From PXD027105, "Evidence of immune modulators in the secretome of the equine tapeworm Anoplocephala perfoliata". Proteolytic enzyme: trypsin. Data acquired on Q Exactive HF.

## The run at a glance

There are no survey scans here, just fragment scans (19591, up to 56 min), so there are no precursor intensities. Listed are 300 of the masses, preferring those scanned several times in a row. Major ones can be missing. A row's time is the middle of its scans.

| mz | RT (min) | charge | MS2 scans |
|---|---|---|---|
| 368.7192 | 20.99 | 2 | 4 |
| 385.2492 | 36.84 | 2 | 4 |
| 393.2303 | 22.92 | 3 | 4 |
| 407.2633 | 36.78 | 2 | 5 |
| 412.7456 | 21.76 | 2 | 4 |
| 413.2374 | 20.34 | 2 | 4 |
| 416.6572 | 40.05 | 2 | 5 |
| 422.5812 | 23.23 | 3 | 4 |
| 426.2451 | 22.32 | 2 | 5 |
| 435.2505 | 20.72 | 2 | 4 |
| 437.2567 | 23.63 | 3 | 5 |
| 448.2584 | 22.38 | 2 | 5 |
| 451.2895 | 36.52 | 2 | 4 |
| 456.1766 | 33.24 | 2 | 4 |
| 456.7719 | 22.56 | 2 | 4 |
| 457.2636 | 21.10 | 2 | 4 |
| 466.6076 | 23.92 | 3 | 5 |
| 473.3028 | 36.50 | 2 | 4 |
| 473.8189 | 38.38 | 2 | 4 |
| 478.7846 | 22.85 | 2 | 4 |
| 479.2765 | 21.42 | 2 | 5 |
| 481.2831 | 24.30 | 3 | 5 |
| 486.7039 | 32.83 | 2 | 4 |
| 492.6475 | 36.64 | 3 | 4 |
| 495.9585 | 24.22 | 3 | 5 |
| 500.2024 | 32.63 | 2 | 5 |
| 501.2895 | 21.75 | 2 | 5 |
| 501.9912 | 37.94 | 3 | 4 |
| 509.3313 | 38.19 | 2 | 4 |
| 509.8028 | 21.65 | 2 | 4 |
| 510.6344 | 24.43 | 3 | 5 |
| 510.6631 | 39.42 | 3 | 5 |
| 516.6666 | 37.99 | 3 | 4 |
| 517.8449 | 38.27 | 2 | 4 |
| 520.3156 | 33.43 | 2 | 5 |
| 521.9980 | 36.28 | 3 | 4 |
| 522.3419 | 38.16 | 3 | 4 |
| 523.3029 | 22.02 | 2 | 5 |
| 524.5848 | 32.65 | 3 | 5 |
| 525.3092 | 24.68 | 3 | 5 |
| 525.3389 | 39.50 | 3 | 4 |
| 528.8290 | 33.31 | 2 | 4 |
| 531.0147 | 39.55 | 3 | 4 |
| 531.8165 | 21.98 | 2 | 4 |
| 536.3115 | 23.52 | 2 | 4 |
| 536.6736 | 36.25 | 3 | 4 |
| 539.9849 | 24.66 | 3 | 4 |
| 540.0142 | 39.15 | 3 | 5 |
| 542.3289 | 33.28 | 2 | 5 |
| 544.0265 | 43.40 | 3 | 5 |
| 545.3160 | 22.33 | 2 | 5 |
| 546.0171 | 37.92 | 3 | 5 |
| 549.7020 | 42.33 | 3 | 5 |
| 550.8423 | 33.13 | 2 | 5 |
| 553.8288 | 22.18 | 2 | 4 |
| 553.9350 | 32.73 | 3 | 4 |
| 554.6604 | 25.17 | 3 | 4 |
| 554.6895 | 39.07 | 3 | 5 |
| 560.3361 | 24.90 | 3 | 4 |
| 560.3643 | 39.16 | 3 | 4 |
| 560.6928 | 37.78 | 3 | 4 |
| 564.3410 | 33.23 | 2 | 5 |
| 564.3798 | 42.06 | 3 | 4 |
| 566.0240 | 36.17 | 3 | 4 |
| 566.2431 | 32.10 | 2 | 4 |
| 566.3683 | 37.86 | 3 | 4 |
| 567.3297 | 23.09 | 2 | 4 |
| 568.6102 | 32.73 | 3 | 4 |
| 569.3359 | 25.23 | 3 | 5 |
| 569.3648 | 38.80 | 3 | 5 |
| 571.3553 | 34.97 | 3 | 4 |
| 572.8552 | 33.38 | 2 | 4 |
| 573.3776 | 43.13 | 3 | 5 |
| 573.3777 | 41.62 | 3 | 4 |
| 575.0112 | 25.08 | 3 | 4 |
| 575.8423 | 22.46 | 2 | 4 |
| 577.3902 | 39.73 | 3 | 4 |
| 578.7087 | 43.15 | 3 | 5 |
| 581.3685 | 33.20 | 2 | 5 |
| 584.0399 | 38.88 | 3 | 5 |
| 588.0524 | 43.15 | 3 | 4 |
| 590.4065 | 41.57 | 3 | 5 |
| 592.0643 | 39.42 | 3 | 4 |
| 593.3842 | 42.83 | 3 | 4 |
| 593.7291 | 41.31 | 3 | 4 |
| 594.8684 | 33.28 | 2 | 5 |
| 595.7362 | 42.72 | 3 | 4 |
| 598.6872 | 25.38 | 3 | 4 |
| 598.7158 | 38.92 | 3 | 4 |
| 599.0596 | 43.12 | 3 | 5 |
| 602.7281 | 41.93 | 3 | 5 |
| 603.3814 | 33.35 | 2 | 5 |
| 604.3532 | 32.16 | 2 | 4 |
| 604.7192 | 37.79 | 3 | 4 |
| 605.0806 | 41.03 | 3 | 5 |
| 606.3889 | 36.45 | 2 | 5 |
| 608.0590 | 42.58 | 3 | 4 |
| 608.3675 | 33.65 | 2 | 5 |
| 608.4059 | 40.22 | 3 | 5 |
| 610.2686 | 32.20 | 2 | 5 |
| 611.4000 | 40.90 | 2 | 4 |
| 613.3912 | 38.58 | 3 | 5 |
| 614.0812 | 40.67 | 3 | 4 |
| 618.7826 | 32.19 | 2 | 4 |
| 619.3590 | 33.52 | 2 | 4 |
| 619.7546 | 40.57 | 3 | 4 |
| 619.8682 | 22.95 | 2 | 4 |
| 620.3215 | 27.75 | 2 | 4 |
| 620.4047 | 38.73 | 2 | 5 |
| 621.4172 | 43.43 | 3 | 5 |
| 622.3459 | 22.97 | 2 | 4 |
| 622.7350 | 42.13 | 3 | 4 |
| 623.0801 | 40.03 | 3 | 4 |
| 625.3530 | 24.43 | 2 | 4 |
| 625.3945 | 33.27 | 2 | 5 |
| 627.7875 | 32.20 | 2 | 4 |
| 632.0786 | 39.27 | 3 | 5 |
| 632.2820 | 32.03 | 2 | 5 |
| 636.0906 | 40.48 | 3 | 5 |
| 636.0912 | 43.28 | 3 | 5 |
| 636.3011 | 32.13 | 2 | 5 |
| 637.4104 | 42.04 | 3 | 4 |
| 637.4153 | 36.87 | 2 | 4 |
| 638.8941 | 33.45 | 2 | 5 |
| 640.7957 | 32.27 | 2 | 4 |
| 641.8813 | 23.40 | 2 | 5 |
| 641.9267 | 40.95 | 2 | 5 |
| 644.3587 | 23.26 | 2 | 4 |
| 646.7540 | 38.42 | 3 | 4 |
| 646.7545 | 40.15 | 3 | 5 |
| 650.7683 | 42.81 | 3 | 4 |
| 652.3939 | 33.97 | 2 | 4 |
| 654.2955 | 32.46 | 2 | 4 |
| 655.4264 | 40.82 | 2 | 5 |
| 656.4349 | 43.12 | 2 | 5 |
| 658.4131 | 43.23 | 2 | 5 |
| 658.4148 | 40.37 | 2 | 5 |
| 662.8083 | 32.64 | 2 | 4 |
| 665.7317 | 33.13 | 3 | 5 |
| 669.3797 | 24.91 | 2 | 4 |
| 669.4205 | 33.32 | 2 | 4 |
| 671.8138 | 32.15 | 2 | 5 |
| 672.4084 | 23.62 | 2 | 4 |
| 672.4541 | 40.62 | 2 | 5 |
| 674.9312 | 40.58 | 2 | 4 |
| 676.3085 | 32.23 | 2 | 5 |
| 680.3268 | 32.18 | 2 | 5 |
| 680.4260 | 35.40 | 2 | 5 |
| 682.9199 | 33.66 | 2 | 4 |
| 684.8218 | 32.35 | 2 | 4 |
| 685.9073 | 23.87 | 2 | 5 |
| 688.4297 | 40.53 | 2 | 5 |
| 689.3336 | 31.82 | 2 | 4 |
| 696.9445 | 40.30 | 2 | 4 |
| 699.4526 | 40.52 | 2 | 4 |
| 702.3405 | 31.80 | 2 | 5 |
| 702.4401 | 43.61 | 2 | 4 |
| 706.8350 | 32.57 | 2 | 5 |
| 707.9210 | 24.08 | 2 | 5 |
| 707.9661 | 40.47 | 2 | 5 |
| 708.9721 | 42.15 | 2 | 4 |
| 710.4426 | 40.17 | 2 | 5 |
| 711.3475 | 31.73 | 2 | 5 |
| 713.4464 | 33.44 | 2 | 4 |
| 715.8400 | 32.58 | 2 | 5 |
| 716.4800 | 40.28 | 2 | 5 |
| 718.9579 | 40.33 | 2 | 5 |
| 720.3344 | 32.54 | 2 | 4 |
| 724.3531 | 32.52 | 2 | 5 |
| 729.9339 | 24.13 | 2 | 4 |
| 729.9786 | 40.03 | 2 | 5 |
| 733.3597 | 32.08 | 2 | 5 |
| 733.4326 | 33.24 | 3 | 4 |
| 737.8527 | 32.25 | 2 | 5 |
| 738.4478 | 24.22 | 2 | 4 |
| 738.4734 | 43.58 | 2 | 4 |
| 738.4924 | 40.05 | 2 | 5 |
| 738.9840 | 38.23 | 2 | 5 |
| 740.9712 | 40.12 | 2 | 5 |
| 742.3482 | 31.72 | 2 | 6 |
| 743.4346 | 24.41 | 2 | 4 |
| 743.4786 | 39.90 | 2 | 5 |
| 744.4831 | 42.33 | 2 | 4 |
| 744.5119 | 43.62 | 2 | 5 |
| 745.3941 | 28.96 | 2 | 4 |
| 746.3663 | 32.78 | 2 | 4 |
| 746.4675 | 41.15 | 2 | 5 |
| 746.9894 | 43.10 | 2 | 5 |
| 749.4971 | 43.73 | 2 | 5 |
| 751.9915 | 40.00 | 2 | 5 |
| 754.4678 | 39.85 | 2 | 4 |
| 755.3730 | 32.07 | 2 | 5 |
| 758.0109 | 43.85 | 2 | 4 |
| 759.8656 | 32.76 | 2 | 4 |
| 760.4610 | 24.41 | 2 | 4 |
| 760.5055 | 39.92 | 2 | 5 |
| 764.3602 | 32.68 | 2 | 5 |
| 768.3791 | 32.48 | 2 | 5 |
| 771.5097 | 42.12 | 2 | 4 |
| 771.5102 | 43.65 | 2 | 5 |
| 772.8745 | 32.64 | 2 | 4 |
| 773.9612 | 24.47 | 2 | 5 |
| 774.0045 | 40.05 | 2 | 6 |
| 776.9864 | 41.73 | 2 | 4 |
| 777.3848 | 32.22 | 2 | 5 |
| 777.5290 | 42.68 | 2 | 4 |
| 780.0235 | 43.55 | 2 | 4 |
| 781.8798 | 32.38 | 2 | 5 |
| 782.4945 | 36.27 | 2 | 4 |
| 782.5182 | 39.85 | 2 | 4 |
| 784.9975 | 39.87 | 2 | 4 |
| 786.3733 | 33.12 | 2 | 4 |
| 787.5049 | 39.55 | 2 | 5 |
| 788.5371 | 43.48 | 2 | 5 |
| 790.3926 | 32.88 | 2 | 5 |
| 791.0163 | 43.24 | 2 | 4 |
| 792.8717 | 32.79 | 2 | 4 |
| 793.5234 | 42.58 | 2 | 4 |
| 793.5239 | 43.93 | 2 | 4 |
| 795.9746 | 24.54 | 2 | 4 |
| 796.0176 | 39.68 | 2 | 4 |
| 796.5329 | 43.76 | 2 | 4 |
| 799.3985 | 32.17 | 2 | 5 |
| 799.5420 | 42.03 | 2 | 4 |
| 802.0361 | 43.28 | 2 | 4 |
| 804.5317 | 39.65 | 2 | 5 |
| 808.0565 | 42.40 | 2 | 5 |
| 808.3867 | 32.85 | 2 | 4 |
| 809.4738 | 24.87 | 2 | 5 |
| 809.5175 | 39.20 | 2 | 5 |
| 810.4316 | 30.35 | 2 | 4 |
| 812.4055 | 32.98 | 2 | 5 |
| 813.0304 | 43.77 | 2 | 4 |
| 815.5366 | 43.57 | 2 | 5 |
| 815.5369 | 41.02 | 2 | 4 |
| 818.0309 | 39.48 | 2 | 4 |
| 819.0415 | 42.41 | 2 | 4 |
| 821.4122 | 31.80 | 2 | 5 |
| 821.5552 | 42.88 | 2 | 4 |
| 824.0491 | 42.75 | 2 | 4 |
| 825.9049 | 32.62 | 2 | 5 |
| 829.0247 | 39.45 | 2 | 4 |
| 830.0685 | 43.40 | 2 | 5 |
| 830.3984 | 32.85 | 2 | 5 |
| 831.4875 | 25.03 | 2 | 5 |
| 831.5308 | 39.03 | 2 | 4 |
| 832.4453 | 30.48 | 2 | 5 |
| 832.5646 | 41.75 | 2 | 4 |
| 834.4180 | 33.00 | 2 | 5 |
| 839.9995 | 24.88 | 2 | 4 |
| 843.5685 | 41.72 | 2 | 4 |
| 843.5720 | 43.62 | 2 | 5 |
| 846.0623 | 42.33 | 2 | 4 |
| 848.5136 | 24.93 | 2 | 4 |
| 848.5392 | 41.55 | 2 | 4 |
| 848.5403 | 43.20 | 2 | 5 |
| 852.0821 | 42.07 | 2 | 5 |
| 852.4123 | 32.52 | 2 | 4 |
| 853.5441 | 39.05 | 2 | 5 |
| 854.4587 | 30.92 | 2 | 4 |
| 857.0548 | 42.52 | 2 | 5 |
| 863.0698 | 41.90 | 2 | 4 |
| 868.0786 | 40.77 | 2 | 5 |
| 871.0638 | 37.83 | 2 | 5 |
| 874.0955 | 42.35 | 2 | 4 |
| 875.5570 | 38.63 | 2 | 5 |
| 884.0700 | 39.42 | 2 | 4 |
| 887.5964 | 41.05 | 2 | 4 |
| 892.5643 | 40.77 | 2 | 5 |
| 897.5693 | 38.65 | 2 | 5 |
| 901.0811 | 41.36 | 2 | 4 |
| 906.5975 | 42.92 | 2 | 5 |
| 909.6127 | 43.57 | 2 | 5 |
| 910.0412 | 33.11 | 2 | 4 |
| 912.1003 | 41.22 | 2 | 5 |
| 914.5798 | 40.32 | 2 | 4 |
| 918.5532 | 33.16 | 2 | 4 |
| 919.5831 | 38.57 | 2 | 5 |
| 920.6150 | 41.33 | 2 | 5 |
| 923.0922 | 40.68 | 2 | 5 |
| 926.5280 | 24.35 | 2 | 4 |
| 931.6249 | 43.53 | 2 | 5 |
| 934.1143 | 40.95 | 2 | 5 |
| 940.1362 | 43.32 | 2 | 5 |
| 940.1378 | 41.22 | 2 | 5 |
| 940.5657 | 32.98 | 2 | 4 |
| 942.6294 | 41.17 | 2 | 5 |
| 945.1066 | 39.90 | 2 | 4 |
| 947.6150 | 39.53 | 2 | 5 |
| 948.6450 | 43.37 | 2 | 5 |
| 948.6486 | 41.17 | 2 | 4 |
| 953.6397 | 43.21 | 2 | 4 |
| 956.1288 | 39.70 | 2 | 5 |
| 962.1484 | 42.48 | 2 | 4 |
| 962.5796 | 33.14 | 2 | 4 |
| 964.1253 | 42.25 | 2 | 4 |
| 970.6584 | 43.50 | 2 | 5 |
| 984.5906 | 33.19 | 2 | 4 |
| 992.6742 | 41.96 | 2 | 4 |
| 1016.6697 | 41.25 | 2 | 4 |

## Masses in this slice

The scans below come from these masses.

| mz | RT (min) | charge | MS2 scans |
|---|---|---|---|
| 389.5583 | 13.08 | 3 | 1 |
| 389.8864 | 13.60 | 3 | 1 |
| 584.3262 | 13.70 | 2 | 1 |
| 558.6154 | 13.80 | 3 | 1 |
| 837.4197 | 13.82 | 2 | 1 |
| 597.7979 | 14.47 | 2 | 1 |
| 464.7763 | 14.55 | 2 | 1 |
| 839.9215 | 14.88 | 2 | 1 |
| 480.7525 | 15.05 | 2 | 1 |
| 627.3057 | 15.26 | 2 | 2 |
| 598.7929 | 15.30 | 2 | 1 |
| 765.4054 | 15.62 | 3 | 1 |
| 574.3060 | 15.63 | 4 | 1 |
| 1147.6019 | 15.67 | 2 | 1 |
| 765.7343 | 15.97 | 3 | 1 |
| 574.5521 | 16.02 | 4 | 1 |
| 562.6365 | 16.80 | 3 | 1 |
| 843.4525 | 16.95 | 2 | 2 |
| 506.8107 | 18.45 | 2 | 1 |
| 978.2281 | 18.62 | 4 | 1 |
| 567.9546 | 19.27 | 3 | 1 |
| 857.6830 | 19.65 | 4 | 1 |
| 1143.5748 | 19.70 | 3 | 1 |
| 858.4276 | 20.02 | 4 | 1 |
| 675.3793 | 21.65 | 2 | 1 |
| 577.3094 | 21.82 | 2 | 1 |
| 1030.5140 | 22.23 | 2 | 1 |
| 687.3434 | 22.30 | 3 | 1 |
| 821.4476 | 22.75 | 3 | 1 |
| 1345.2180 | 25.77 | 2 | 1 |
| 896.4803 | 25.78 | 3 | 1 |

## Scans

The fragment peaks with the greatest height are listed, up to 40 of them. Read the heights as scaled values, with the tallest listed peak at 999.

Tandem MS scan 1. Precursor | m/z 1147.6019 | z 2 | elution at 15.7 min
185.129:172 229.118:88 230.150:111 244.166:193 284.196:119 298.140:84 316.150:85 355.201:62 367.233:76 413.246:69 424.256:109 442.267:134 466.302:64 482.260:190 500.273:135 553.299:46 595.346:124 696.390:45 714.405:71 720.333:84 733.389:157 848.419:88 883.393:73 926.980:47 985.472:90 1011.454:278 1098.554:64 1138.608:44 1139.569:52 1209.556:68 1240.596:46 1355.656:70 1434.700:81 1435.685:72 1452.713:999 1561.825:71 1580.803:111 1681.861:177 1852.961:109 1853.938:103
Fragment annotation: 244.166: y2 +PK, 442.267: y4 +PT, 733.389: y6 +YQ, 848.419: y7 +D, 985.472: y8 +H, 1098.554: y9 +I, 1355.656: y12 +GAE, 1452.713: y13 +P, 1580.803: y14 +K, 1681.861: y15 +T, 185.129: b2 +AI, 284.196: b3 +V, 413.246: b4 +E, 500.273: b5 +S, 714.405: b7 +IT, 1561.825: b15, 1852.961: b17 +YQ, 926.980: b17^2, 424.256: y4-H2O, 553.299: y5-NH3, 1434.700: y13-H2O, 1435.685: y13-NH3, 482.260: b5-H2O, 595.346: b6-H2O, 696.390: b7-H2O, 1138.608: parent-H2O^2, 229.118: int(VE), 230.150: int(TK), 298.140: int(VES-H2O), 316.150: int(VES)
Sequence: AIVESITKPGAEIHDYQPTPK (prob. 99%)

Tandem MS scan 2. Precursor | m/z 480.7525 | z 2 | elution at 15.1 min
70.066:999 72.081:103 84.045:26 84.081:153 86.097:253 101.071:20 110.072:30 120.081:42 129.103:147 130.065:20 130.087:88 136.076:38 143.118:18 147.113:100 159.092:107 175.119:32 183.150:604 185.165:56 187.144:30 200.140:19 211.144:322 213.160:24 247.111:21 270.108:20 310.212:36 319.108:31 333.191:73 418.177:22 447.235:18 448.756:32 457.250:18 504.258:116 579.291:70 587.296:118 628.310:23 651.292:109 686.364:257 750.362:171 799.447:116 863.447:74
Fragment annotation: 147.113: y1 +K, 333.191: y2 +W, 447.235: y3 +N, 504.258: y4 +G, 651.292: y5 +M(ox), 750.362: y6 +V, 863.447: y7 +L, 211.144: b2 +PL, 310.212: b3 +V, 457.250: b4 +M(ox), 628.310: b6 +GN, 129.103: y1-H2O, 130.087: y1-NH3, 587.296: y5-CH4SO, 686.364: y6-CH4SO, 799.447: y7-CH4SO, 183.150: a2, 448.756: parent-CH4SO^2, 185.165: int(LV-CO), 213.160: int(LV), 247.111: int(VM(ox)), 319.108: int(M(ox)GN), 418.177: int(VM(ox)GN), 70.066: Imm-P, 72.081: Imm-V, 84.081: Imm-K-NH3, 86.097: Imm-L/I, 159.092: Imm-W
Sequence: PLVM(ox)GNWK (prob. 99%)

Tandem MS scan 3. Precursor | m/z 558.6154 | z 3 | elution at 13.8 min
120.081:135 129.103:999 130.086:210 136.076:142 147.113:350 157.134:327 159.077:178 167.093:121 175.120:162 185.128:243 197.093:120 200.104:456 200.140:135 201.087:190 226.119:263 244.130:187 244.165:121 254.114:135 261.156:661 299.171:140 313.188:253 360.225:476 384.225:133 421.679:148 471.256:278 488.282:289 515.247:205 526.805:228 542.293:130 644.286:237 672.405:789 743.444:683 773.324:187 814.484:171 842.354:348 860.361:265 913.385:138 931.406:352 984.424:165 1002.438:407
Fragment annotation: 147.113: y1 +K, 261.156: y2 +N, 360.225: y3 +V, 488.282: y4 +Q, 672.405: y6 +IA, 743.444: y7 +A, 814.484: y8 +A, 200.140: b2 +AK, 515.247: b5 +DEA, 644.286: b6 +E, 773.324: b7 +E, 860.361: b8 +S, 931.406: b9 +A, 1002.438: b10 +A, 129.103: y1-H2O, 130.086: y1-NH3, 244.130: y2-NH3, 471.256: y4-NH3, 542.293: y5-NH3, 842.354: b8-H2O, 421.679: b8-H2O^2, 913.385: b9-H2O, 984.424: b10-H2O, 157.134: int(AI-CO), 159.077: int(SA), 185.128: int(AI), 200.104: int(AQ), 201.087: int(EA), 299.171: int(AQV), 313.188: int(IAQ), 384.225: int(AIAQ)
Sequence: AKDEAEESAAIAQVNK (prob. 70%) or AKDEAEESAALAQVNK (prob. 25%)

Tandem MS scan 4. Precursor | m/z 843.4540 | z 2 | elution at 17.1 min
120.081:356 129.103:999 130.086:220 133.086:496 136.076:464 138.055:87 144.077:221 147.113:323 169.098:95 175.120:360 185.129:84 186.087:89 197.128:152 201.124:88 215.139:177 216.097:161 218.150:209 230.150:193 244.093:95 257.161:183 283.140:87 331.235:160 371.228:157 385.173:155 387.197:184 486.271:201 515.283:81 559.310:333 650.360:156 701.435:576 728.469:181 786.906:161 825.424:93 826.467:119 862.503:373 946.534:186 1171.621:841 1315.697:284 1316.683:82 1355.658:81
Fragment annotation: 147.113: y1 +K, 218.150: y2 +A, 331.235: y3 +L, 1171.621: y11, 650.360: y12^2 +K, 786.906: y15^2 +DGT, 515.283: b5, 1355.658: b13, 129.103: y1-H2O, 130.086: y1-NH3, 201.124: a2
Sequence: LDGTKPVEEVSAELAK (prob. 90%)

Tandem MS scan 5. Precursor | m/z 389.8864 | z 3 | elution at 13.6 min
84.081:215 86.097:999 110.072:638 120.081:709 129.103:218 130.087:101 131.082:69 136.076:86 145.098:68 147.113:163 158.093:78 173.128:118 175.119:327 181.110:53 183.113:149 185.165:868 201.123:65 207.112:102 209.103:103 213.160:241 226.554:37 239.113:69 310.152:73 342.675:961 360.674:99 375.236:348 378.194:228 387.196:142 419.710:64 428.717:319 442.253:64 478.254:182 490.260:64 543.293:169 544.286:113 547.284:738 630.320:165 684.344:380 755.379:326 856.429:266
Fragment annotation: 175.119: y1 +R, 375.236: y3 +SL, 490.260: y4 +N(deam), 547.284: y5 +G, 684.344: y6 +H, 342.675: y6^2, 755.379: y7 +A, 378.194: y7^2, 856.429: y8 +T, 428.717: y8^2, 478.254: y9^2 +V, 213.160: b2 +VL, 158.093: y1-NH3, 419.710: y8-H2O^2, 185.165: a2, 173.128: int(VT-CO), 181.110: int(AH-CO), 183.113: int(VT-H2O), 201.123: int(VT), 209.103: int(AH), 310.152: int(TAH), 86.097: Imm-L/I, 110.072: Imm-H
Sequence: VLVTAHGN(deam)SLR (prob. 99%)

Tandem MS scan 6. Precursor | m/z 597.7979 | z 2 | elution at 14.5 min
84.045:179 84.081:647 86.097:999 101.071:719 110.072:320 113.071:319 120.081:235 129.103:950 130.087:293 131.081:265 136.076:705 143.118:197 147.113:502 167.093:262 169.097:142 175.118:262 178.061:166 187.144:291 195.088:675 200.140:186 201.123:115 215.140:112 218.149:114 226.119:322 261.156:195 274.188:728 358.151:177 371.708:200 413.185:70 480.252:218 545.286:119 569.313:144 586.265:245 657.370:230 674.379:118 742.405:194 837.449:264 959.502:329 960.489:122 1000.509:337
Fragment annotation: 175.118: y1 +R, 274.188: y2 +V, 674.379: y6, 837.449: y7 +Y, 1000.509: y8 +Y, 195.088: b2 +GH, 358.151: b3 +Y, 167.093: a2, 86.097: Imm-L/I, 110.072: Imm-H, 136.076: Imm-Y
Sequence: GHYYAITDVR (prob. 85%)

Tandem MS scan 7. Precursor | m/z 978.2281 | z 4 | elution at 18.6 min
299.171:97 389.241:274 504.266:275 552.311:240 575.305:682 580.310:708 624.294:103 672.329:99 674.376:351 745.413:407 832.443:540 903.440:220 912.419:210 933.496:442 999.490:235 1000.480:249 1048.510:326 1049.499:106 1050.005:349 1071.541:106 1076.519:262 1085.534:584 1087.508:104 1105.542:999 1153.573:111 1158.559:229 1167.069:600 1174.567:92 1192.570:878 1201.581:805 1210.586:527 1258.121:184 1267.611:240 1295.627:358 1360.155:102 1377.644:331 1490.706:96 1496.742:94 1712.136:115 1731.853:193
Fragment annotation: none made
Sequence: no reliable match

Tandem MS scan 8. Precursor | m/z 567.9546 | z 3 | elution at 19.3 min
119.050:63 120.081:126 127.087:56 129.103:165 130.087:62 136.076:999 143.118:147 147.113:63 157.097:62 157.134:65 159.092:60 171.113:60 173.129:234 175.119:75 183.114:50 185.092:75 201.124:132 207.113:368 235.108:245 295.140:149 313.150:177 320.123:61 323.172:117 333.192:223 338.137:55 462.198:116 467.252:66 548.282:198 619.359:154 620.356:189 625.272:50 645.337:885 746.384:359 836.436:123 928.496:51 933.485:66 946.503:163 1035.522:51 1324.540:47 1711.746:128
Fragment annotation: none made
Sequence: unknown

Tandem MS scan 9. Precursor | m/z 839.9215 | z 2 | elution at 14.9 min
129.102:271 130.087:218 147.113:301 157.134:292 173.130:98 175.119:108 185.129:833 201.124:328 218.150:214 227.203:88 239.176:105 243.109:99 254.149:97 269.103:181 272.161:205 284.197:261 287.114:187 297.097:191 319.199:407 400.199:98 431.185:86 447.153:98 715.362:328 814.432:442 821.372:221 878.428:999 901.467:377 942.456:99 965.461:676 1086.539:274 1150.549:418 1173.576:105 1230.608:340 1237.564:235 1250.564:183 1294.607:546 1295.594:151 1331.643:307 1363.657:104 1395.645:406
Fragment annotation: 147.113: y1 +K, 218.150: y2 +A, 319.199: y3 +T, 878.428: y8, 965.461: y9 +S, 1150.549: y11 +GQ, 1237.564: y12 +S, 1294.607: y13 +G, 1395.645: y14 +T, 185.129: b2 +LA, 284.197: b3 +V, 129.102: y1-H2O, 130.087: y1-NH3, 201.124: y2-NH3, 814.432: y8-CH4SO, 901.467: y9-CH4SO, 1086.539: y11-CH4SO, 1173.576: y12-CH4SO, 1331.643: y14-CH4SO, 157.134: a2, 254.149: int(AVT-H2O), 272.161: int(AVT), 447.153: int(PSM(ox)D)
Sequence: LAVTGSGQSPSM(ox)DITAK (prob. 99%)

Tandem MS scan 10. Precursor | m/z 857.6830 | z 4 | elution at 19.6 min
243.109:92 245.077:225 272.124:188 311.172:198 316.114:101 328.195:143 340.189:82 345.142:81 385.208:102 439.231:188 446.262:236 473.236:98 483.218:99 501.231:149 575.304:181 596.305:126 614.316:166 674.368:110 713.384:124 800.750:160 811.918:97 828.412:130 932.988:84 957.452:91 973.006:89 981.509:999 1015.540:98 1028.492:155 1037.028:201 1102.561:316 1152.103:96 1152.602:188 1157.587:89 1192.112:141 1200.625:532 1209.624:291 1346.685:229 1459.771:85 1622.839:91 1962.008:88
Fragment annotation: 446.262: y4, 575.304: y5 +E, 674.368: y6 +V, 1015.540: y9 +NNL, 1152.602: y10 +H, 1209.624: y11 +G, 1346.685: y12 +H, 1459.771: y13 +L, 1622.839: y14 +Y, 811.918: y14^2, 932.988: y16^2 +LE, 1962.008: y17 +P, 981.509: y17^2, 1102.561: y19^2 +NQ, 1152.103: y20^2 +V, 1200.625: y21^2 +P, 800.750: y21^3, 345.142: b3 +TQD, 501.231: b5 +GV, 614.316: b6 +L, 713.384: b7 +V, 828.412: b8 +D, 957.452: b9 +E, 1028.492: b10 +A, 973.006: y17-NH3^2, 1037.028: y18-NH3^2, 1192.112: y21-NH3^2, 483.218: b5-H2O, 596.305: b6-H2O, 473.236: a5, 243.109: int(NQ), 245.077: int(DE), 272.124: int(DGV), 311.172: int(PVN), 316.114: int(DEA), 340.189: int(PLE), 385.208: int(DGVL), 439.231: int(PVNQ)
Sequence: TQDGVLVDEAPVNQPLEYLHGHNNLVEGLEK (prob. 99%)

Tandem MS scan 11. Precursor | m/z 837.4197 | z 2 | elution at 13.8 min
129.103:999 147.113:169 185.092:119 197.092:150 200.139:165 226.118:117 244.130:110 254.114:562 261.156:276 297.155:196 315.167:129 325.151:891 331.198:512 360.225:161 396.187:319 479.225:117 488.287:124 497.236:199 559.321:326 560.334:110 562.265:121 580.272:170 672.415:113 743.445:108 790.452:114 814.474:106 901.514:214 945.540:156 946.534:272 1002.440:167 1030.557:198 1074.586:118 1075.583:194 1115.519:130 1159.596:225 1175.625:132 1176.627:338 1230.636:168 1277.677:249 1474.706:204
Fragment annotation: 147.113: y1 +K, 261.156: y2 +N, 360.225: y3 +V, 488.287: y4 +Q, 559.321: y5 +A, 743.445: y7 +AI, 814.474: y8 +A, 901.514: y9 +S, 1030.557: y10 +E, 1159.596: y11 +E, 1230.636: y12 +A, 1474.706: y14 +DE, 200.139: b2 +AK, 315.167: b3 +D, 1002.440: b10, 1115.519: b11 +I, 129.103: y1-H2O, 244.130: y2-NH3, 297.155: b3-H2O, 497.236: b5-H2O
Sequence: AKDEAEESAAIAQVNK (prob. 70%) or AKDEAEESAALAQVNK (prob. 25%)

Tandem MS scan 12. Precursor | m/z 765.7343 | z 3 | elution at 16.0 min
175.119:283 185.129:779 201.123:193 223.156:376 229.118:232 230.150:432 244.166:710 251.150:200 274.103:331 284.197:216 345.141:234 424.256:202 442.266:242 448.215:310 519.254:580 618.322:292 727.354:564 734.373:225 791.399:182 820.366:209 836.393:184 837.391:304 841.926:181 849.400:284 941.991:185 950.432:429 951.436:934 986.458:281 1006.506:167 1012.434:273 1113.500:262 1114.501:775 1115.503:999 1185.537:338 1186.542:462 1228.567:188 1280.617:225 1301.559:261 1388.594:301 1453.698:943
Against scan 1, this peptide measures about 0.99 Da heavier. The peaks in common include scan 1's b2, b3, y2 and y4. Shifted by that mass: scan 1's y6 to 734.373, y7 to 849.400, y8 to 986.458, y13 to 1453.698.
Fragment annotation: 244.166: y2 +PK, 442.266: y4 +PT, 734.373: y6 +YQ(deam), 849.400: y7 +D, 986.458: y8 +H, 1453.698: y13, 727.354: y13^2, 791.399: y14^2 +K, 841.926: y15^2 +T, 941.991: y17^2 +SI, 1006.506: y18^2 +E, 185.129: b2 +AI, 284.197: b3 +V, 424.256: y4-H2O
Sequence: AIVESITKPGAEIHDYQ(deam)PTPK (prob. 95%)

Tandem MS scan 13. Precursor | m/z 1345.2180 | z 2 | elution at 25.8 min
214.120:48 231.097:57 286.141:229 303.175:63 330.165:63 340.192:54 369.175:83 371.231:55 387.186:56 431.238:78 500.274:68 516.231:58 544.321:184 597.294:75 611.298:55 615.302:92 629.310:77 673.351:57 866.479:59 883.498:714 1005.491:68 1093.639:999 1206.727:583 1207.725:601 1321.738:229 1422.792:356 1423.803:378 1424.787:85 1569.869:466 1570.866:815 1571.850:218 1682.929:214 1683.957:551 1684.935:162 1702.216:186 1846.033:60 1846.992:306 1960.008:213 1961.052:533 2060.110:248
Fragment annotation: 303.175: y2 +QR, 431.238: y3 +Q, 544.321: y4 +L, 673.351: y5 +E, 883.498: y7 +PL, 1093.639: y9 +PL, 1206.727: y10 +L, 1321.738: y11 +D, 1422.792: y12 +T, 1569.869: y13 +F, 1682.929: y14 +L, 1846.033: y15 +Y, 1961.052: y16 +N(deam), 2060.110: y17 +V, 286.141: b3 +LGD, 500.274: b5 +IT, 629.310: b6 +E, 866.479: y7-NH3, 611.298: b6-H2O, 231.097: int(TE), 330.165: int(DIT), 387.186: int(GDIT), 1207.725: y10 isotope, 1423.803: y12 isotope, 1570.866: y13 isotope
Sequence: LGDITEVN(deam)YLFTDLPLPLELQQR as its M+1 isotope (prob. 75%) or LGDITEVNYLFTDLPLPLELQQR as its M+2 isotope (prob. 15%)

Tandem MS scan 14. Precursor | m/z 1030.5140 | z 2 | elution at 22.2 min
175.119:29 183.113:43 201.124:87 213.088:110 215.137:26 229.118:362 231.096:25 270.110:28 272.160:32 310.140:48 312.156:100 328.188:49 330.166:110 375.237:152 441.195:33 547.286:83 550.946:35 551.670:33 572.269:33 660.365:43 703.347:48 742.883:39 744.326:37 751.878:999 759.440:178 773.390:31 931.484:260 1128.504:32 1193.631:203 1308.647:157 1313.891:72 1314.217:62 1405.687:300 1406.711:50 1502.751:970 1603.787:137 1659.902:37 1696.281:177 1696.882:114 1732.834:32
Fragment annotation: 175.119: y1 +R, 375.237: y3 +LS, 547.286: y5 +GD, 660.365: y6 +I, 759.440: y7 +V, 931.484: y9 +GD, 1193.631: y11 +YV, 1308.647: y12 +D, 1405.687: y13 +P, 703.347: y13^2, 1502.751: y14 +P, 751.878: y14^2, 1603.787: y15 +T, 1732.834: y16 +E, 229.118: b2 +VE, 328.188: b3 +V, 742.883: y14-H2O^2, 201.124: a2, 213.088: int(PD), 231.096: int(ET), 310.140: int(PPD), 312.156: int(VET-H2O), 330.166: int(VET), 572.269: int(PPDYV)
Sequence: VEVETPPDYVGDVIGDLSR (prob. 99%)

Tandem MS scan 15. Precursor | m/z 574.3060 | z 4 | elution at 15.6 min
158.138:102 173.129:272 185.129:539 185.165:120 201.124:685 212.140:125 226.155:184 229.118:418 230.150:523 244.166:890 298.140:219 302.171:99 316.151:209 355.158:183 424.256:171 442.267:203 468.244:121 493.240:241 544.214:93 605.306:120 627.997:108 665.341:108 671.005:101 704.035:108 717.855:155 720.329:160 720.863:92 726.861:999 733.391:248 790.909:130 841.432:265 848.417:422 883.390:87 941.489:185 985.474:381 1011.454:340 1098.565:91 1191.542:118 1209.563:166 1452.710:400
The same neutral mass as scan 1, in a different charge state and at about the same time. Recurring here: that scan's b2, y2, y4, y6, y7, y8, y9 and y13.
Fragment annotation: 244.166: y2 +PK, 442.267: y4 +PT, 733.391: y6 +YQ, 848.417: y7 +D, 985.474: y8 +H, 493.240: y8^2, 1098.565: y9 +I, 1452.710: y13, 726.861: y13^2, 790.909: y14^2 +K, 841.432: y15^2 +T, 941.489: y17^2 +SI, 627.997: y17^3, 671.005: y18^3 +E, 704.035: y19^3 +V, 185.129: b2 +AI, 226.155: y2-H2O, 424.256: y4-H2O, 717.855: y13-H2O^2, 173.129: int(SI-CO), 201.124: int(SI), 212.140: int(TK-H2O), 229.118: int(VE), 230.150: int(TK), 298.140: int(VES-H2O), 302.171: int(SIT), 316.151: int(VES), 468.244: int(PGAEI), 544.214: int(HDYQ), 605.306: int(PGAEIH)
Sequence: AIVESITKPGAEIHDYQPTPK (prob. 99%)

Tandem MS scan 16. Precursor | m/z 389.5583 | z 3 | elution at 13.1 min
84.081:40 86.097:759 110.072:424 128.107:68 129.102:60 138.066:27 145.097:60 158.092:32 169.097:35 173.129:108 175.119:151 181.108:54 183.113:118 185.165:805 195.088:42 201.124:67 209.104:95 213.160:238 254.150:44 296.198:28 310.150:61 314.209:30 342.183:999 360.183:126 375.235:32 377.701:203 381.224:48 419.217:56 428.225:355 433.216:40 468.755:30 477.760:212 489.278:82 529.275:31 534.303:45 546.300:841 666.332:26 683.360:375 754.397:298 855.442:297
Relative to scan 5, the neutral mass is about 0.98 Da lighter. Shared peaks include scan 5's b2, y1 and y3. Moved by the same mass, divided by the ion's charge: scan 5's y4 to 489.278, y5 to 546.300, y6 to 683.360, y6^2 to 342.183, y7 to 754.397.
Fragment annotation: 175.119: y1 +R, 375.235: y3 +SL, 489.278: y4 +N, 546.300: y5 +G, 683.360: y6 +H, 342.183: y6^2, 754.397: y7 +A, 377.701: y7^2, 855.442: y8 +T, 428.225: y8^2, 477.760: y9^2 +V, 534.303: y10^2 +L, 213.160: b2 +VL, 158.092: y1-NH3, 529.275: y5-NH3, 666.332: y6-NH3, 419.217: y8-H2O^2, 468.755: y9-H2O^2, 185.165: a2, 173.129: int(VT-CO), 181.108: int(AH-CO), 183.113: int(VT-H2O), 195.088: int(HG), 201.124: int(VT), 209.104: int(AH), 296.198: int(LVT-H2O), 310.150: int(TAH), 314.209: int(LVT), 86.097: Imm-L/I, 110.072: Imm-H
Sequence: VLVTAHGNSLR (prob. 99%)

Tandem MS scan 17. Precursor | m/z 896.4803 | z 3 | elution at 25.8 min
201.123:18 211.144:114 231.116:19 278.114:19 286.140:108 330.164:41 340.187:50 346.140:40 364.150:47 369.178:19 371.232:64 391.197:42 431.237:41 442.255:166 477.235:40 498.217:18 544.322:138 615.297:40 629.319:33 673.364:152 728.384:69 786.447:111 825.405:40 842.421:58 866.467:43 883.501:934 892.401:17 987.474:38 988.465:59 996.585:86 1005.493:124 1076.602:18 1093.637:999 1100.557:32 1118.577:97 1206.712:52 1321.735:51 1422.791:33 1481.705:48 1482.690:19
Fragment annotation: 431.237: y3 +QQR, 544.322: y4 +L, 673.364: y5 +E, 786.447: y6 +L, 883.501: y7 +P, 442.255: y7^2, 996.585: y8 +L, 1093.637: y9 +P, 1206.712: y10 +L, 1321.735: y11 +D, 1422.791: y12 +T, 286.140: b3 +LGD, 629.319: b6 +ITE, 728.384: b7 +V, 842.421: b8 +N, 1005.493: b9 +Y, 1118.577: b10 +L, 1481.705: b13 +FTD, 866.467: y7-NH3, 1076.602: y9-NH3, 825.405: b8-NH3, 987.474: b9-H2O, 988.465: b9-NH3, 1100.557: b10-H2O, 211.144: int(LP), 278.114: int(NY), 330.164: int(DIT), 340.187: int(PLE), 346.140: int(FTD-H2O), 364.150: int(FTD), 391.197: int(NYL), 477.235: int(LFTD)
Sequence: LGDITEVNYLFTDLPLPLELQQR (prob. 99%)

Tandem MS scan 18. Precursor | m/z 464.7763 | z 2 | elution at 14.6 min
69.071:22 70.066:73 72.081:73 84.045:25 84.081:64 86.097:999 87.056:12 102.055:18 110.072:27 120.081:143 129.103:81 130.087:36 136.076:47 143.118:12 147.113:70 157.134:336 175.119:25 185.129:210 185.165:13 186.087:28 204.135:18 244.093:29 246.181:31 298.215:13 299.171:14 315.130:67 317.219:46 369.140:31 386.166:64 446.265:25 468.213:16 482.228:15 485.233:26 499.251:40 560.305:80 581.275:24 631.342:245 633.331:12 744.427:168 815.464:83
Fragment annotation: 147.113: y1 +K, 246.181: y2 +V, 317.219: y3 +A, 446.265: y4 +E, 560.305: y5 +N, 631.342: y6 +A, 744.427: y7 +I, 815.464: y8 +A, 185.129: b2 +LA, 298.215: b3 +I, 129.103: y1-H2O, 130.087: y1-NH3, 157.134: a2, 186.087: int(AN), 244.093: int(NE), 299.171: int(IAN), 315.130: int(ANE), 386.166: int(ANEA), 72.081: Imm-V, 84.045: Imm-E-H2O, 84.081: Imm-K-NH3, 86.097: Imm-L/I, 87.056: Imm-N, 102.055: Imm-E
Sequence: LAIANEAVK (prob. 90%) or IAIAEGQVK (prob. 10%)

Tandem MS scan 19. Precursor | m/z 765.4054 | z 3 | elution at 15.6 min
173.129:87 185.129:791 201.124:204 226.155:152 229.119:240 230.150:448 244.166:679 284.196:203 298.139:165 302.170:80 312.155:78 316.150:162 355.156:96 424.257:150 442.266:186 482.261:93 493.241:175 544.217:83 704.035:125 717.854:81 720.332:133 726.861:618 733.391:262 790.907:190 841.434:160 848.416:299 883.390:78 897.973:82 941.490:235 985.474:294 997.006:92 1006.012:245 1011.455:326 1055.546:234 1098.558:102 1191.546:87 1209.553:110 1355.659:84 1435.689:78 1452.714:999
The same neutral mass as scan 15, at another charge and at about the same time. The peaks in common include scan 15's y8^2, y9, y13, y13^2, y14^2, y15^2, y17^2 and y19^3.
Fragment annotation: 244.166: y2 +PK, 442.266: y4 +PT, 733.391: y6 +YQ, 848.416: y7 +D, 985.474: y8 +H, 493.241: y8^2, 1098.558: y9 +I, 1355.659: y12 +GAE, 1452.714: y13 +P, 726.861: y13^2, 790.907: y14^2 +K, 841.434: y15^2 +T, 897.973: y16^2 +I, 941.490: y17^2 +S, 1006.012: y18^2 +E, 1055.546: y19^2 +V, 704.035: y19^3, 185.129: b2 +AI, 284.196: b3 +V, 226.155: y2-H2O, 424.257: y4-H2O, 1435.689: y13-NH3, 717.854: y13-H2O^2, 997.006: y18-H2O^2, 482.261: b5-H2O, 173.129: int(SI-CO), 201.124: int(SI), 229.119: int(VE), 230.150: int(TK), 298.139: int(VES-H2O), 302.170: int(SIT), 316.150: int(VES), 544.217: int(HDYQ)
Sequence: AIVESITKPGAEIHDYQPTPK (prob. 99%)

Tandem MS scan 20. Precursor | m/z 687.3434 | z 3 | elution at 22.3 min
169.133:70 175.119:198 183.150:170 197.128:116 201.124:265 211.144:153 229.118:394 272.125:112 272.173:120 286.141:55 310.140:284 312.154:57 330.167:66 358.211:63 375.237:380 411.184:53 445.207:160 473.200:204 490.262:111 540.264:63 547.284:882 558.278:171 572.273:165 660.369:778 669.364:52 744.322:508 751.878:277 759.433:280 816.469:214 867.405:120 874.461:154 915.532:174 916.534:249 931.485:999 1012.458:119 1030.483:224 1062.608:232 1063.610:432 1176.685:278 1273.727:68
The same neutral mass as scan 14, in a different charge state and at about the same time. The peaks in common include scan 14's b2, y1, y3, y5, y6, y7, y9 and y14^2.
Fragment annotation: 175.119: y1 +R, 375.237: y3 +LS, 490.262: y4 +D, 547.284: y5 +G, 660.369: y6 +I, 759.433: y7 +V, 874.461: y8 +D, 931.485: y9 +G, 751.878: y14^2, 229.118: b2 +VE, 558.278: b5 +VET, 867.405: b8 +PPD, 1030.483: b9 +Y, 358.211: y3-NH3, 540.264: b5-H2O, 1012.458: b9-H2O, 201.124: a2, 272.125: int(VGD), 286.141: int(IGD), 310.140: int(PPD), 312.154: int(VET-H2O), 330.167: int(VET), 473.200: int(PPDY), 572.273: int(PPDYV)
Sequence: VEVETPPDYVGDVIGDLSR (prob. 99%)

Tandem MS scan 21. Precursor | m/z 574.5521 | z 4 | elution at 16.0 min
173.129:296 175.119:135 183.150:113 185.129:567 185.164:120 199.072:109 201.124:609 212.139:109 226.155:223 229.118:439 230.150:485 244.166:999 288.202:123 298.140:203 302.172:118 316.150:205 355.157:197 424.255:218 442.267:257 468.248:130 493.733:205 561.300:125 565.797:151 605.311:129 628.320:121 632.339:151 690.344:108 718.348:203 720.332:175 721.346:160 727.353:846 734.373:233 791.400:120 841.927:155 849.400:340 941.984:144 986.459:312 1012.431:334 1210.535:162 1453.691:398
The same neutral mass as scan 12, at another charge and at about the same time. Recurring here: scan 12's y6, y7, y8, y13, y13^2, y14^2, y15^2 and y17^2.
Fragment annotation: 244.166: y2 +PK, 442.267: y4 +PT, 734.373: y6 +YQ(deam), 849.400: y7 +D, 986.459: y8 +H, 493.733: y8^2, 1453.691: y13, 727.353: y13^2, 791.400: y14^2 +K, 841.927: y15^2 +T, 941.984: y17^2 +SI, 628.320: y17^3, 185.129: b2 +AI, 226.155: y2-H2O, 424.255: y4-H2O, 718.348: y13-H2O^2, 173.129: int(SI-CO), 201.124: int(SI), 212.139: int(TK-H2O), 229.118: int(VE), 230.150: int(TK), 298.140: int(VES-H2O), 302.172: int(SIT), 316.150: int(VES), 468.248: int(PGAEI)
Sequence: AIVESITKPGAEIHDYQ(deam)PTPK (prob. 98%)

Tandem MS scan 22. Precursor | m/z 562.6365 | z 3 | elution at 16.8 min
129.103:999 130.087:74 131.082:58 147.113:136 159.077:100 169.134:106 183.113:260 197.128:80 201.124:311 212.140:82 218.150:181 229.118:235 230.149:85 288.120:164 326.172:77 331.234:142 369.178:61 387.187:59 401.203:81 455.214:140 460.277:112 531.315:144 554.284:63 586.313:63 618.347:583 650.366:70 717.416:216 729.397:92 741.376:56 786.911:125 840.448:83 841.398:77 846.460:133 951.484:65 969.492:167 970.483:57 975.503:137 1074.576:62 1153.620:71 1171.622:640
Same neutral mass as scan 4, at another charge and at about the same time. Shared peaks include that scan's y1, y2, y3, y11, y12^2 and y15^2.
Fragment annotation: 147.113: y1 +K, 218.150: y2 +A, 331.234: y3 +L, 460.277: y4 +E, 531.315: y5 +A, 618.347: y6 +S, 717.416: y7 +V, 846.460: y8 +E, 975.503: y9 +E, 1074.576: y10 +V, 1171.622: y11 +P, 586.313: y11^2, 650.366: y12^2 +K, 729.397: y14^2 +GT, 786.911: y15^2 +D, 229.118: b2 +LD, 387.187: b4 +GT, 840.448: b8, 969.492: b9 +E, 129.103: y1-H2O, 130.087: y1-NH3, 1153.620: y11-H2O, 369.178: b4-H2O, 951.484: b9-H2O, 201.124: a2, 131.082: int(GT-CO), 159.077: int(GT), 169.134: int(PV-CO), 197.128: int(PV), 212.140: int(TK-H2O), 230.149: int(TK), 288.120: int(SAE), 326.172: int(PVE), 401.203: int(SAEL), 455.214: int(PVEE), 554.284: int(PVEEV)
Sequence: LDGTKPVEEVSAELAK (prob. 99%)

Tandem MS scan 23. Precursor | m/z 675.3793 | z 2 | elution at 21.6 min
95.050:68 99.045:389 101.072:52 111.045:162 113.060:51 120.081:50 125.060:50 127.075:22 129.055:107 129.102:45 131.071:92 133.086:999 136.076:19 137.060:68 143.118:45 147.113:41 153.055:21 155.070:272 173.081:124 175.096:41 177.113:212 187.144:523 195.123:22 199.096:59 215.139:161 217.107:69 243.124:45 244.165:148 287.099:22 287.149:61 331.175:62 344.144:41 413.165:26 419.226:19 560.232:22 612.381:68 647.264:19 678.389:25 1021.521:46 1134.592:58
Fragment annotation: 147.113: y1 +K, 244.165: y2 +P, 678.389: y6, 1021.521: y9 +DDL, 215.139: b2 +TL, 129.102: y1-H2O, 187.144: a2, 344.144: int(IDD), 120.081: Imm-F
Sequence: TLIDDLSFSIPK as its M+1 isotope (prob. 70%)

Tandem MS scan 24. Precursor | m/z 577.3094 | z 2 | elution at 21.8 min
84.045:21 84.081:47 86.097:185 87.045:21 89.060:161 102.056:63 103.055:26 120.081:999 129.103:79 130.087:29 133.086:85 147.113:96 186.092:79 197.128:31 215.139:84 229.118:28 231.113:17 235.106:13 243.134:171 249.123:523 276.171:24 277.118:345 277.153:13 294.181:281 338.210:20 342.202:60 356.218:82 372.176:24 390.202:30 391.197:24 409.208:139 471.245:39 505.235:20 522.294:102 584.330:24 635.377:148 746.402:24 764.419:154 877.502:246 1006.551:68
Fragment annotation: 147.113: y1 +K, 294.181: y2 +F, 409.208: y3 +D, 522.294: y4 +L, 635.377: y5 +L, 764.419: y6 +E, 877.502: y7 +I, 1006.551: y8 +E, 277.118: b2 +FE, 390.202: b3 +I, 129.103: y1-H2O, 130.087: y1-NH3, 276.171: y2-H2O, 277.153: y2-NH3, 391.197: y3-H2O, 746.402: y6-H2O, 249.123: a2, 215.139: int(EI-CO), 229.118: int(LD), 243.134: int(EI), 338.210: int(IEL-H2O), 342.202: int(LLD), 356.218: int(IEL), 372.176: int(EIE), 471.245: int(ELLD), 84.045: Imm-E-H2O, 84.081: Imm-K-NH3, 86.097: Imm-L/I, 102.056: Imm-E, 120.081: Imm-F
Sequence: FEIELLDFK (prob. 99%)

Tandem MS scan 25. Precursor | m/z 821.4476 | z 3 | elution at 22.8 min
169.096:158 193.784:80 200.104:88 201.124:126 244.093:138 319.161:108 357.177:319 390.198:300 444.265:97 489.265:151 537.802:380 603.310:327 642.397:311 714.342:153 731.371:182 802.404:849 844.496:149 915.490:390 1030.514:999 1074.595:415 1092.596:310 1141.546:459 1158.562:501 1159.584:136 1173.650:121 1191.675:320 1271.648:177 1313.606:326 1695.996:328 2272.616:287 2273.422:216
Fragment annotation: 319.161: y3 +GDK, 390.198: y4 +A, 489.265: y5 +V, 603.310: y6 +N, 731.371: y7 +Q, 802.404: y8 +A, 915.490: y9 +I, 1030.514: y10 +D, 1158.562: y11 +Q, 1271.648: y12 +I, 169.096: b2 +AP, 444.265: b4 +FK, 642.397: b6 +VV, 844.496: b8 +TT, 1092.596: b10 +FT, 1191.675: b11 +V, 714.342: y7-NH3, 357.177: y7-H2O^2, 1141.546: y11-NH3, 1074.595: b10-H2O, 537.802: b10-H2O^2, 1173.650: b11-H2O, 200.104: int(AQ), 201.124: int(VT), 244.093: int(QD)
Sequence: APFKVVTTFTVIQDIAQNVAGDK (prob. 99%)

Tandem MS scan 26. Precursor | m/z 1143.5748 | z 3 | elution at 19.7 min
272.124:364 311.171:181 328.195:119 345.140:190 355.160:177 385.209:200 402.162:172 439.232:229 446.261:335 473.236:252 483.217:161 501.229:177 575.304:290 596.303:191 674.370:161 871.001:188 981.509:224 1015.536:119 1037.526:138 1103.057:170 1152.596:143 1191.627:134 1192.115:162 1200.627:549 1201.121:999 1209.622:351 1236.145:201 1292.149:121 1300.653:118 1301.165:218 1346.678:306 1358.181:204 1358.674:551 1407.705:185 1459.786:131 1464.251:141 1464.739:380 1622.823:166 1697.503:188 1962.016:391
Fragment annotation: 446.261: y4, 575.304: y5 +E, 674.370: y6 +V, 1015.536: y9 +NNL, 1152.596: y10 +H, 1209.622: y11 +G, 1346.678: y12 +H, 1459.786: y13 +L, 1622.823: y14 +Y, 1962.016: y17 +PLE, 981.509: y17^2, 1200.627: y21^2, 1236.145: y22^2 +A, 1300.653: y23^2 +E, 1358.181: y24^2 +D, 1407.705: y25^2 +V, 1464.251: y26^2 +L, 345.140: b3 +TQD, 402.162: b4 +G, 501.229: b5 +V, 1191.627: y11-H2O, 1192.115: y21-NH3^2, 1292.149: y23-NH3^2, 483.217: b5-H2O, 596.303: b6-H2O, 473.236: a5, 272.124: int(DGV), 311.171: int(PVN), 385.209: int(DGVL), 439.232: int(PVNQ), 1201.121: y21^2 isotope, 1301.165: y23^2 isotope, 1358.674: y24^2 isotope
Sequence: TQDGVLVDEAPVNQPLEYLHGHNNLVEGLEK as its M+1 isotope (prob. 99%)

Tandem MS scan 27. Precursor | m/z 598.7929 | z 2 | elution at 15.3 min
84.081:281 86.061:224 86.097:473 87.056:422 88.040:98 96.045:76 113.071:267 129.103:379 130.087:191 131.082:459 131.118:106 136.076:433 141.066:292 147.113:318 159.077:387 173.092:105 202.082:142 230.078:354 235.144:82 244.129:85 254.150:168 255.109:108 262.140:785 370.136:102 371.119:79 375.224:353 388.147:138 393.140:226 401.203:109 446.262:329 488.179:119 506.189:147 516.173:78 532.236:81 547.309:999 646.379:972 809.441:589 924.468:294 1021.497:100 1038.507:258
Fragment annotation: 147.113: y1 +K, 262.140: y2 +D, 375.224: y3 +I, 446.262: y4 +A, 547.309: y5 +T, 646.379: y6 +V, 809.441: y7 +Y, 924.468: y8 +D, 1038.507: y9 +N, 159.077: b2 +GT, 388.147: b4 +ND, 129.103: y1-H2O, 130.087: y1-NH3, 244.129: y2-H2O, 141.066: b2-H2O, 255.109: b3-H2O, 370.136: b4-H2O, 371.119: b4-NH3, 131.082: a2, 173.092: int(TA), 202.082: int(ND-CO), 230.078: int(ND), 393.140: int(NDY), 401.203: int(TAID), 84.081: Imm-K-NH3, 86.097: Imm-L/I, 87.056: Imm-N, 88.040: Imm-D, 136.076: Imm-Y
Sequence: GTNDYVTAIDK (prob. 99%)

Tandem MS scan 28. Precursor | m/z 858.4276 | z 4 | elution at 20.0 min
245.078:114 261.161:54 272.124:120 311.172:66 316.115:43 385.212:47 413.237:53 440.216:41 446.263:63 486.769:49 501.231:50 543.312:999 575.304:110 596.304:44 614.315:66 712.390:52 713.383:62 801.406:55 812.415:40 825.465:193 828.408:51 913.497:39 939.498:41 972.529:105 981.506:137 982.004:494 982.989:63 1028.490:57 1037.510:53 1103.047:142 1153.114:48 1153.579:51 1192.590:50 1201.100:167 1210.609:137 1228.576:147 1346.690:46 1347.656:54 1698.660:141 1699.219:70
Fragment annotation: 446.263: y4, 575.304: y5 +E, 1153.579: y10, 1210.609: y11 +G, 1347.656: y12 +H, 812.415: y14^2 +YL, 982.004: y17^2 +PLE, 1103.047: y19^2 +NQ, 1201.100: y21^2 +PV, 501.231: b5, 614.315: b6 +L, 713.383: b7 +V, 828.408: b8 +D, 1028.490: b10 +EA, 1192.590: y11-H2O, 1037.510: y18-NH3^2, 596.304: b6-H2O, 272.124: int(DGV), 311.172: int(PVN), 316.115: int(DEA)
Sequence: TQDGVLVDEAPVNQPLEYLHGHN(deam)NLVEGLEK as its M+2 isotope (prob. 50%) or TQDGVLVDEAPVNQPLEYLHGHNN(deam)LVEGLEK as its M+2 isotope (prob. 40%)

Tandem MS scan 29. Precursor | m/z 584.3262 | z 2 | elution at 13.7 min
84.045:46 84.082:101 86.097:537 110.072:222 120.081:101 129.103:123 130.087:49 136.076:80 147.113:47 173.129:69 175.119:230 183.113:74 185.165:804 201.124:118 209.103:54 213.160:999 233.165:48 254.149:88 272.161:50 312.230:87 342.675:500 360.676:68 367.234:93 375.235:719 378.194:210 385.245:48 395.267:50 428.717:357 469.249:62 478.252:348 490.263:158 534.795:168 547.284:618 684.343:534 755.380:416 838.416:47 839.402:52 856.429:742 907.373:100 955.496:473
The same neutral mass as scan 5, in a different charge state and at about the same time. Recurring here: scan 5's y5, y6, y6^2, y7, y7^2, y8, y8^2 and y9^2.
Fragment annotation: 175.119: y1 +R, 375.235: y3 +SL, 490.263: y4 +N(deam), 547.284: y5 +G, 684.343: y6 +H, 342.675: y6^2, 755.380: y7 +A, 378.194: y7^2, 856.429: y8 +T, 428.717: y8^2, 955.496: y9 +V, 478.252: y9^2, 534.795: y10^2 +L, 213.160: b2 +VL, 312.230: b3 +V, 838.416: y8-H2O, 839.402: y8-NH3, 469.249: y9-H2O^2, 395.267: b4-H2O, 185.165: a2, 173.129: int(VT-CO), 183.113: int(VT-H2O), 201.124: int(VT), 209.103: int(AH), 254.149: int(VTA-H2O), 272.161: int(VTA), 385.245: int(LVTA), 86.097: Imm-L/I, 110.072: Imm-H
Sequence: VLVTAHGN(deam)SLR (prob. 98%)

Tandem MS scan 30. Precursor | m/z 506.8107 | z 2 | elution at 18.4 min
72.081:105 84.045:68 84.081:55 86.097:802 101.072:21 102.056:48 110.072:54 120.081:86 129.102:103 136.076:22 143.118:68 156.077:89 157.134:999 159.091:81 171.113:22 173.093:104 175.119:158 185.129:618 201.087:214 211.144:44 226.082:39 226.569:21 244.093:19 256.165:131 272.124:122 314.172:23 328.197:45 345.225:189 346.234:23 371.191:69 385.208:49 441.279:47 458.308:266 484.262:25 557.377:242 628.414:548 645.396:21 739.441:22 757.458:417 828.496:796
Fragment annotation: 175.119: y1 +R, 345.225: y3 +GL, 458.308: y4 +L, 557.377: y5 +V, 628.414: y6 +A, 757.458: y7 +E, 828.496: y8 +A, 185.129: b2 +AL, 256.165: b3 +A, 385.208: b4 +E, 328.197: y3-NH3, 441.279: y4-NH3, 739.441: y7-H2O, 157.134: a2, 143.118: int(AV-CO), 171.113: int(AV), 173.093: int(AE-CO), 201.087: int(AE), 272.124: int(AEA), 314.172: int(LAE), 371.191: int(AEAV), 72.081: Imm-V, 84.045: Imm-E-H2O, 86.097: Imm-L/I, 102.056: Imm-E
Sequence: ALAEAVLGLR (prob. 99%)

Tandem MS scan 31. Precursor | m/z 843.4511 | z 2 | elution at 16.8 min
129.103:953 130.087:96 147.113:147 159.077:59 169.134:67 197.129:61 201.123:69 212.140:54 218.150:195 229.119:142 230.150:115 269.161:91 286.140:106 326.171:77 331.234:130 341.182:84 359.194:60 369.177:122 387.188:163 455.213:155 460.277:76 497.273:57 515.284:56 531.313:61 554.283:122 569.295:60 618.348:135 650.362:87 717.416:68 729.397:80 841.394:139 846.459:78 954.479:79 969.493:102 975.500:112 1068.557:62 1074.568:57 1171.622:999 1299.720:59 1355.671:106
The same neutral mass as scan 22, in a different charge state and at about the same time. The peaks in common include that scan's y6, y7, y8, y9, y10, y11, y12^2 and y14^2.
Fragment annotation: 147.113: y1 +K, 218.150: y2 +A, 331.234: y3 +L, 460.277: y4 +E, 531.313: y5 +A, 618.348: y6 +S, 717.416: y7 +V, 846.459: y8 +E, 975.500: y9 +E, 1074.568: y10 +V, 1171.622: y11 +P, 1299.720: y12 +K, 650.362: y12^2, 729.397: y14^2 +GT, 229.119: b2 +LD, 286.140: b3 +G, 387.188: b4 +T, 515.284: b5 +K, 969.493: b9, 1068.557: b10 +V, 1355.671: b13 +SAE, 129.103: y1-H2O, 130.087: y1-NH3, 369.177: b4-H2O, 497.273: b5-H2O, 569.295: b11-H2O^2, 201.123: a2, 359.194: a4, 159.077: int(GT), 169.134: int(PV-CO), 197.129: int(PV), 212.140: int(TK-H2O), 230.150: int(TK), 326.171: int(PVE), 455.213: int(PVEE), 554.283: int(PVEEV)
Sequence: LDGTKPVEEVSAELAK (prob. 99%)

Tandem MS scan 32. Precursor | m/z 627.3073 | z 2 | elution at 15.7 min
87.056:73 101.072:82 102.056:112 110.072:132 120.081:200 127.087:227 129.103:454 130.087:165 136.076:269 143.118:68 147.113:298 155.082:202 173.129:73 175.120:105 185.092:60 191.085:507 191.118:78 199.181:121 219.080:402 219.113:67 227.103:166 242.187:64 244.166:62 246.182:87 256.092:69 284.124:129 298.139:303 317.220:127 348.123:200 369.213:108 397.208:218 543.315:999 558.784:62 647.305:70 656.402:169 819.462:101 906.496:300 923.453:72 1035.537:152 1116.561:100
Fragment annotation: 147.113: y1 +K, 246.182: y2 +V, 317.220: y3 +A, 543.315: y5 +PE, 656.402: y6 +I, 819.462: y7 +Y, 906.496: y8 +S, 1035.537: y9 +E, 219.080: b2 +M(ox)A, 348.123: b3 +E, 129.103: y1-H2O, 130.087: y1-NH3, 155.082: b2-CH4SO, 284.124: b3-CH4SO, 647.305: b6-CH4SO, 191.085: a2, 227.103: int(PE), 298.139: int(PEA), 397.208: int(PEAV), 102.056: Imm-E, 136.076: Imm-Y
Sequence: M(ox)AESYIPEAVK (prob. 99%)

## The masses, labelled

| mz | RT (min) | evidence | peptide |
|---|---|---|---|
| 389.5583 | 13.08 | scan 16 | VLVTAHGNSLR |
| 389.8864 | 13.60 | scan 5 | VLVTAHGN(deam)SLR |
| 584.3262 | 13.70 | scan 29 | VLVTAHGN(deam)SLR |
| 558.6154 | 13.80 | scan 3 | AKDEAEESAAIAQVNK (I or L uncertain) |
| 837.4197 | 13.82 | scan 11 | AKDEAEESAAIAQVNK (I or L uncertain) |
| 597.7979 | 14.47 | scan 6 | GHYYAITDVR |
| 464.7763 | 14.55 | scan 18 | LAIANEAVK |
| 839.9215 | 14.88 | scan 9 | LAVTGSGQSPSM(ox)DITAK |
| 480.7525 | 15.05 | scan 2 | PLVM(ox)GNWK |
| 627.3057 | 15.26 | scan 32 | M(ox)AESYIPEAVK |
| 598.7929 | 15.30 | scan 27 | GTNDYVTAIDK |
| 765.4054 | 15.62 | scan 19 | AIVESITKPGAEIHDYQPTPK |
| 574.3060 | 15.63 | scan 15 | AIVESITKPGAEIHDYQPTPK |
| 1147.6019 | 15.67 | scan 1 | AIVESITKPGAEIHDYQPTPK |
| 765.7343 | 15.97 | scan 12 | AIVESITKPGAEIHDYQ(deam)PTPK |
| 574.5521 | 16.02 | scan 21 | AIVESITKPGAEIHDYQ(deam)PTPK |
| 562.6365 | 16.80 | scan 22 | LDGTKPVEEVSAELAK |
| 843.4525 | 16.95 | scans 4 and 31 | LDGTKPVEEVSAELAK |
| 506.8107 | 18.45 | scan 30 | ALAEAVLGLR |
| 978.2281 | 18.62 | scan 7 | unknown |
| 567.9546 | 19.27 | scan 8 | unknown |
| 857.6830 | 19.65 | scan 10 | TQDGVLVDEAPVNQPLEYLHGHNNLVEGLEK |
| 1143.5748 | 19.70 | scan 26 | TQDGVLVDEAPVNQPLEYLHGHNNLVEGLEK as its M+1 isotope |
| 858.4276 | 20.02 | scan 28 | TQDGVLVDEAPVNQPLEYLHGHN(deam)NLVEGLEK as its M+2 isotope (uncertain) |
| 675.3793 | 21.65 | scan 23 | TLIDDLSFSIPK as its M+1 isotope (uncertain) |
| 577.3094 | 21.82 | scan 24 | FEIELLDFK |
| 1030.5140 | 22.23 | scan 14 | VEVETPPDYVGDVIGDLSR |
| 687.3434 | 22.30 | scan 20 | VEVETPPDYVGDVIGDLSR |
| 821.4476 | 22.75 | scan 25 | APFKVVTTFTVIQDIAQNVAGDK |
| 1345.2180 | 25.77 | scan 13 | LGDITEVN(deam)YLFTDLPLPLELQQR as its M+1 isotope (uncertain) |
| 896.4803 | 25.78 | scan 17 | LGDITEVNYLFTDLPLPLELQQR |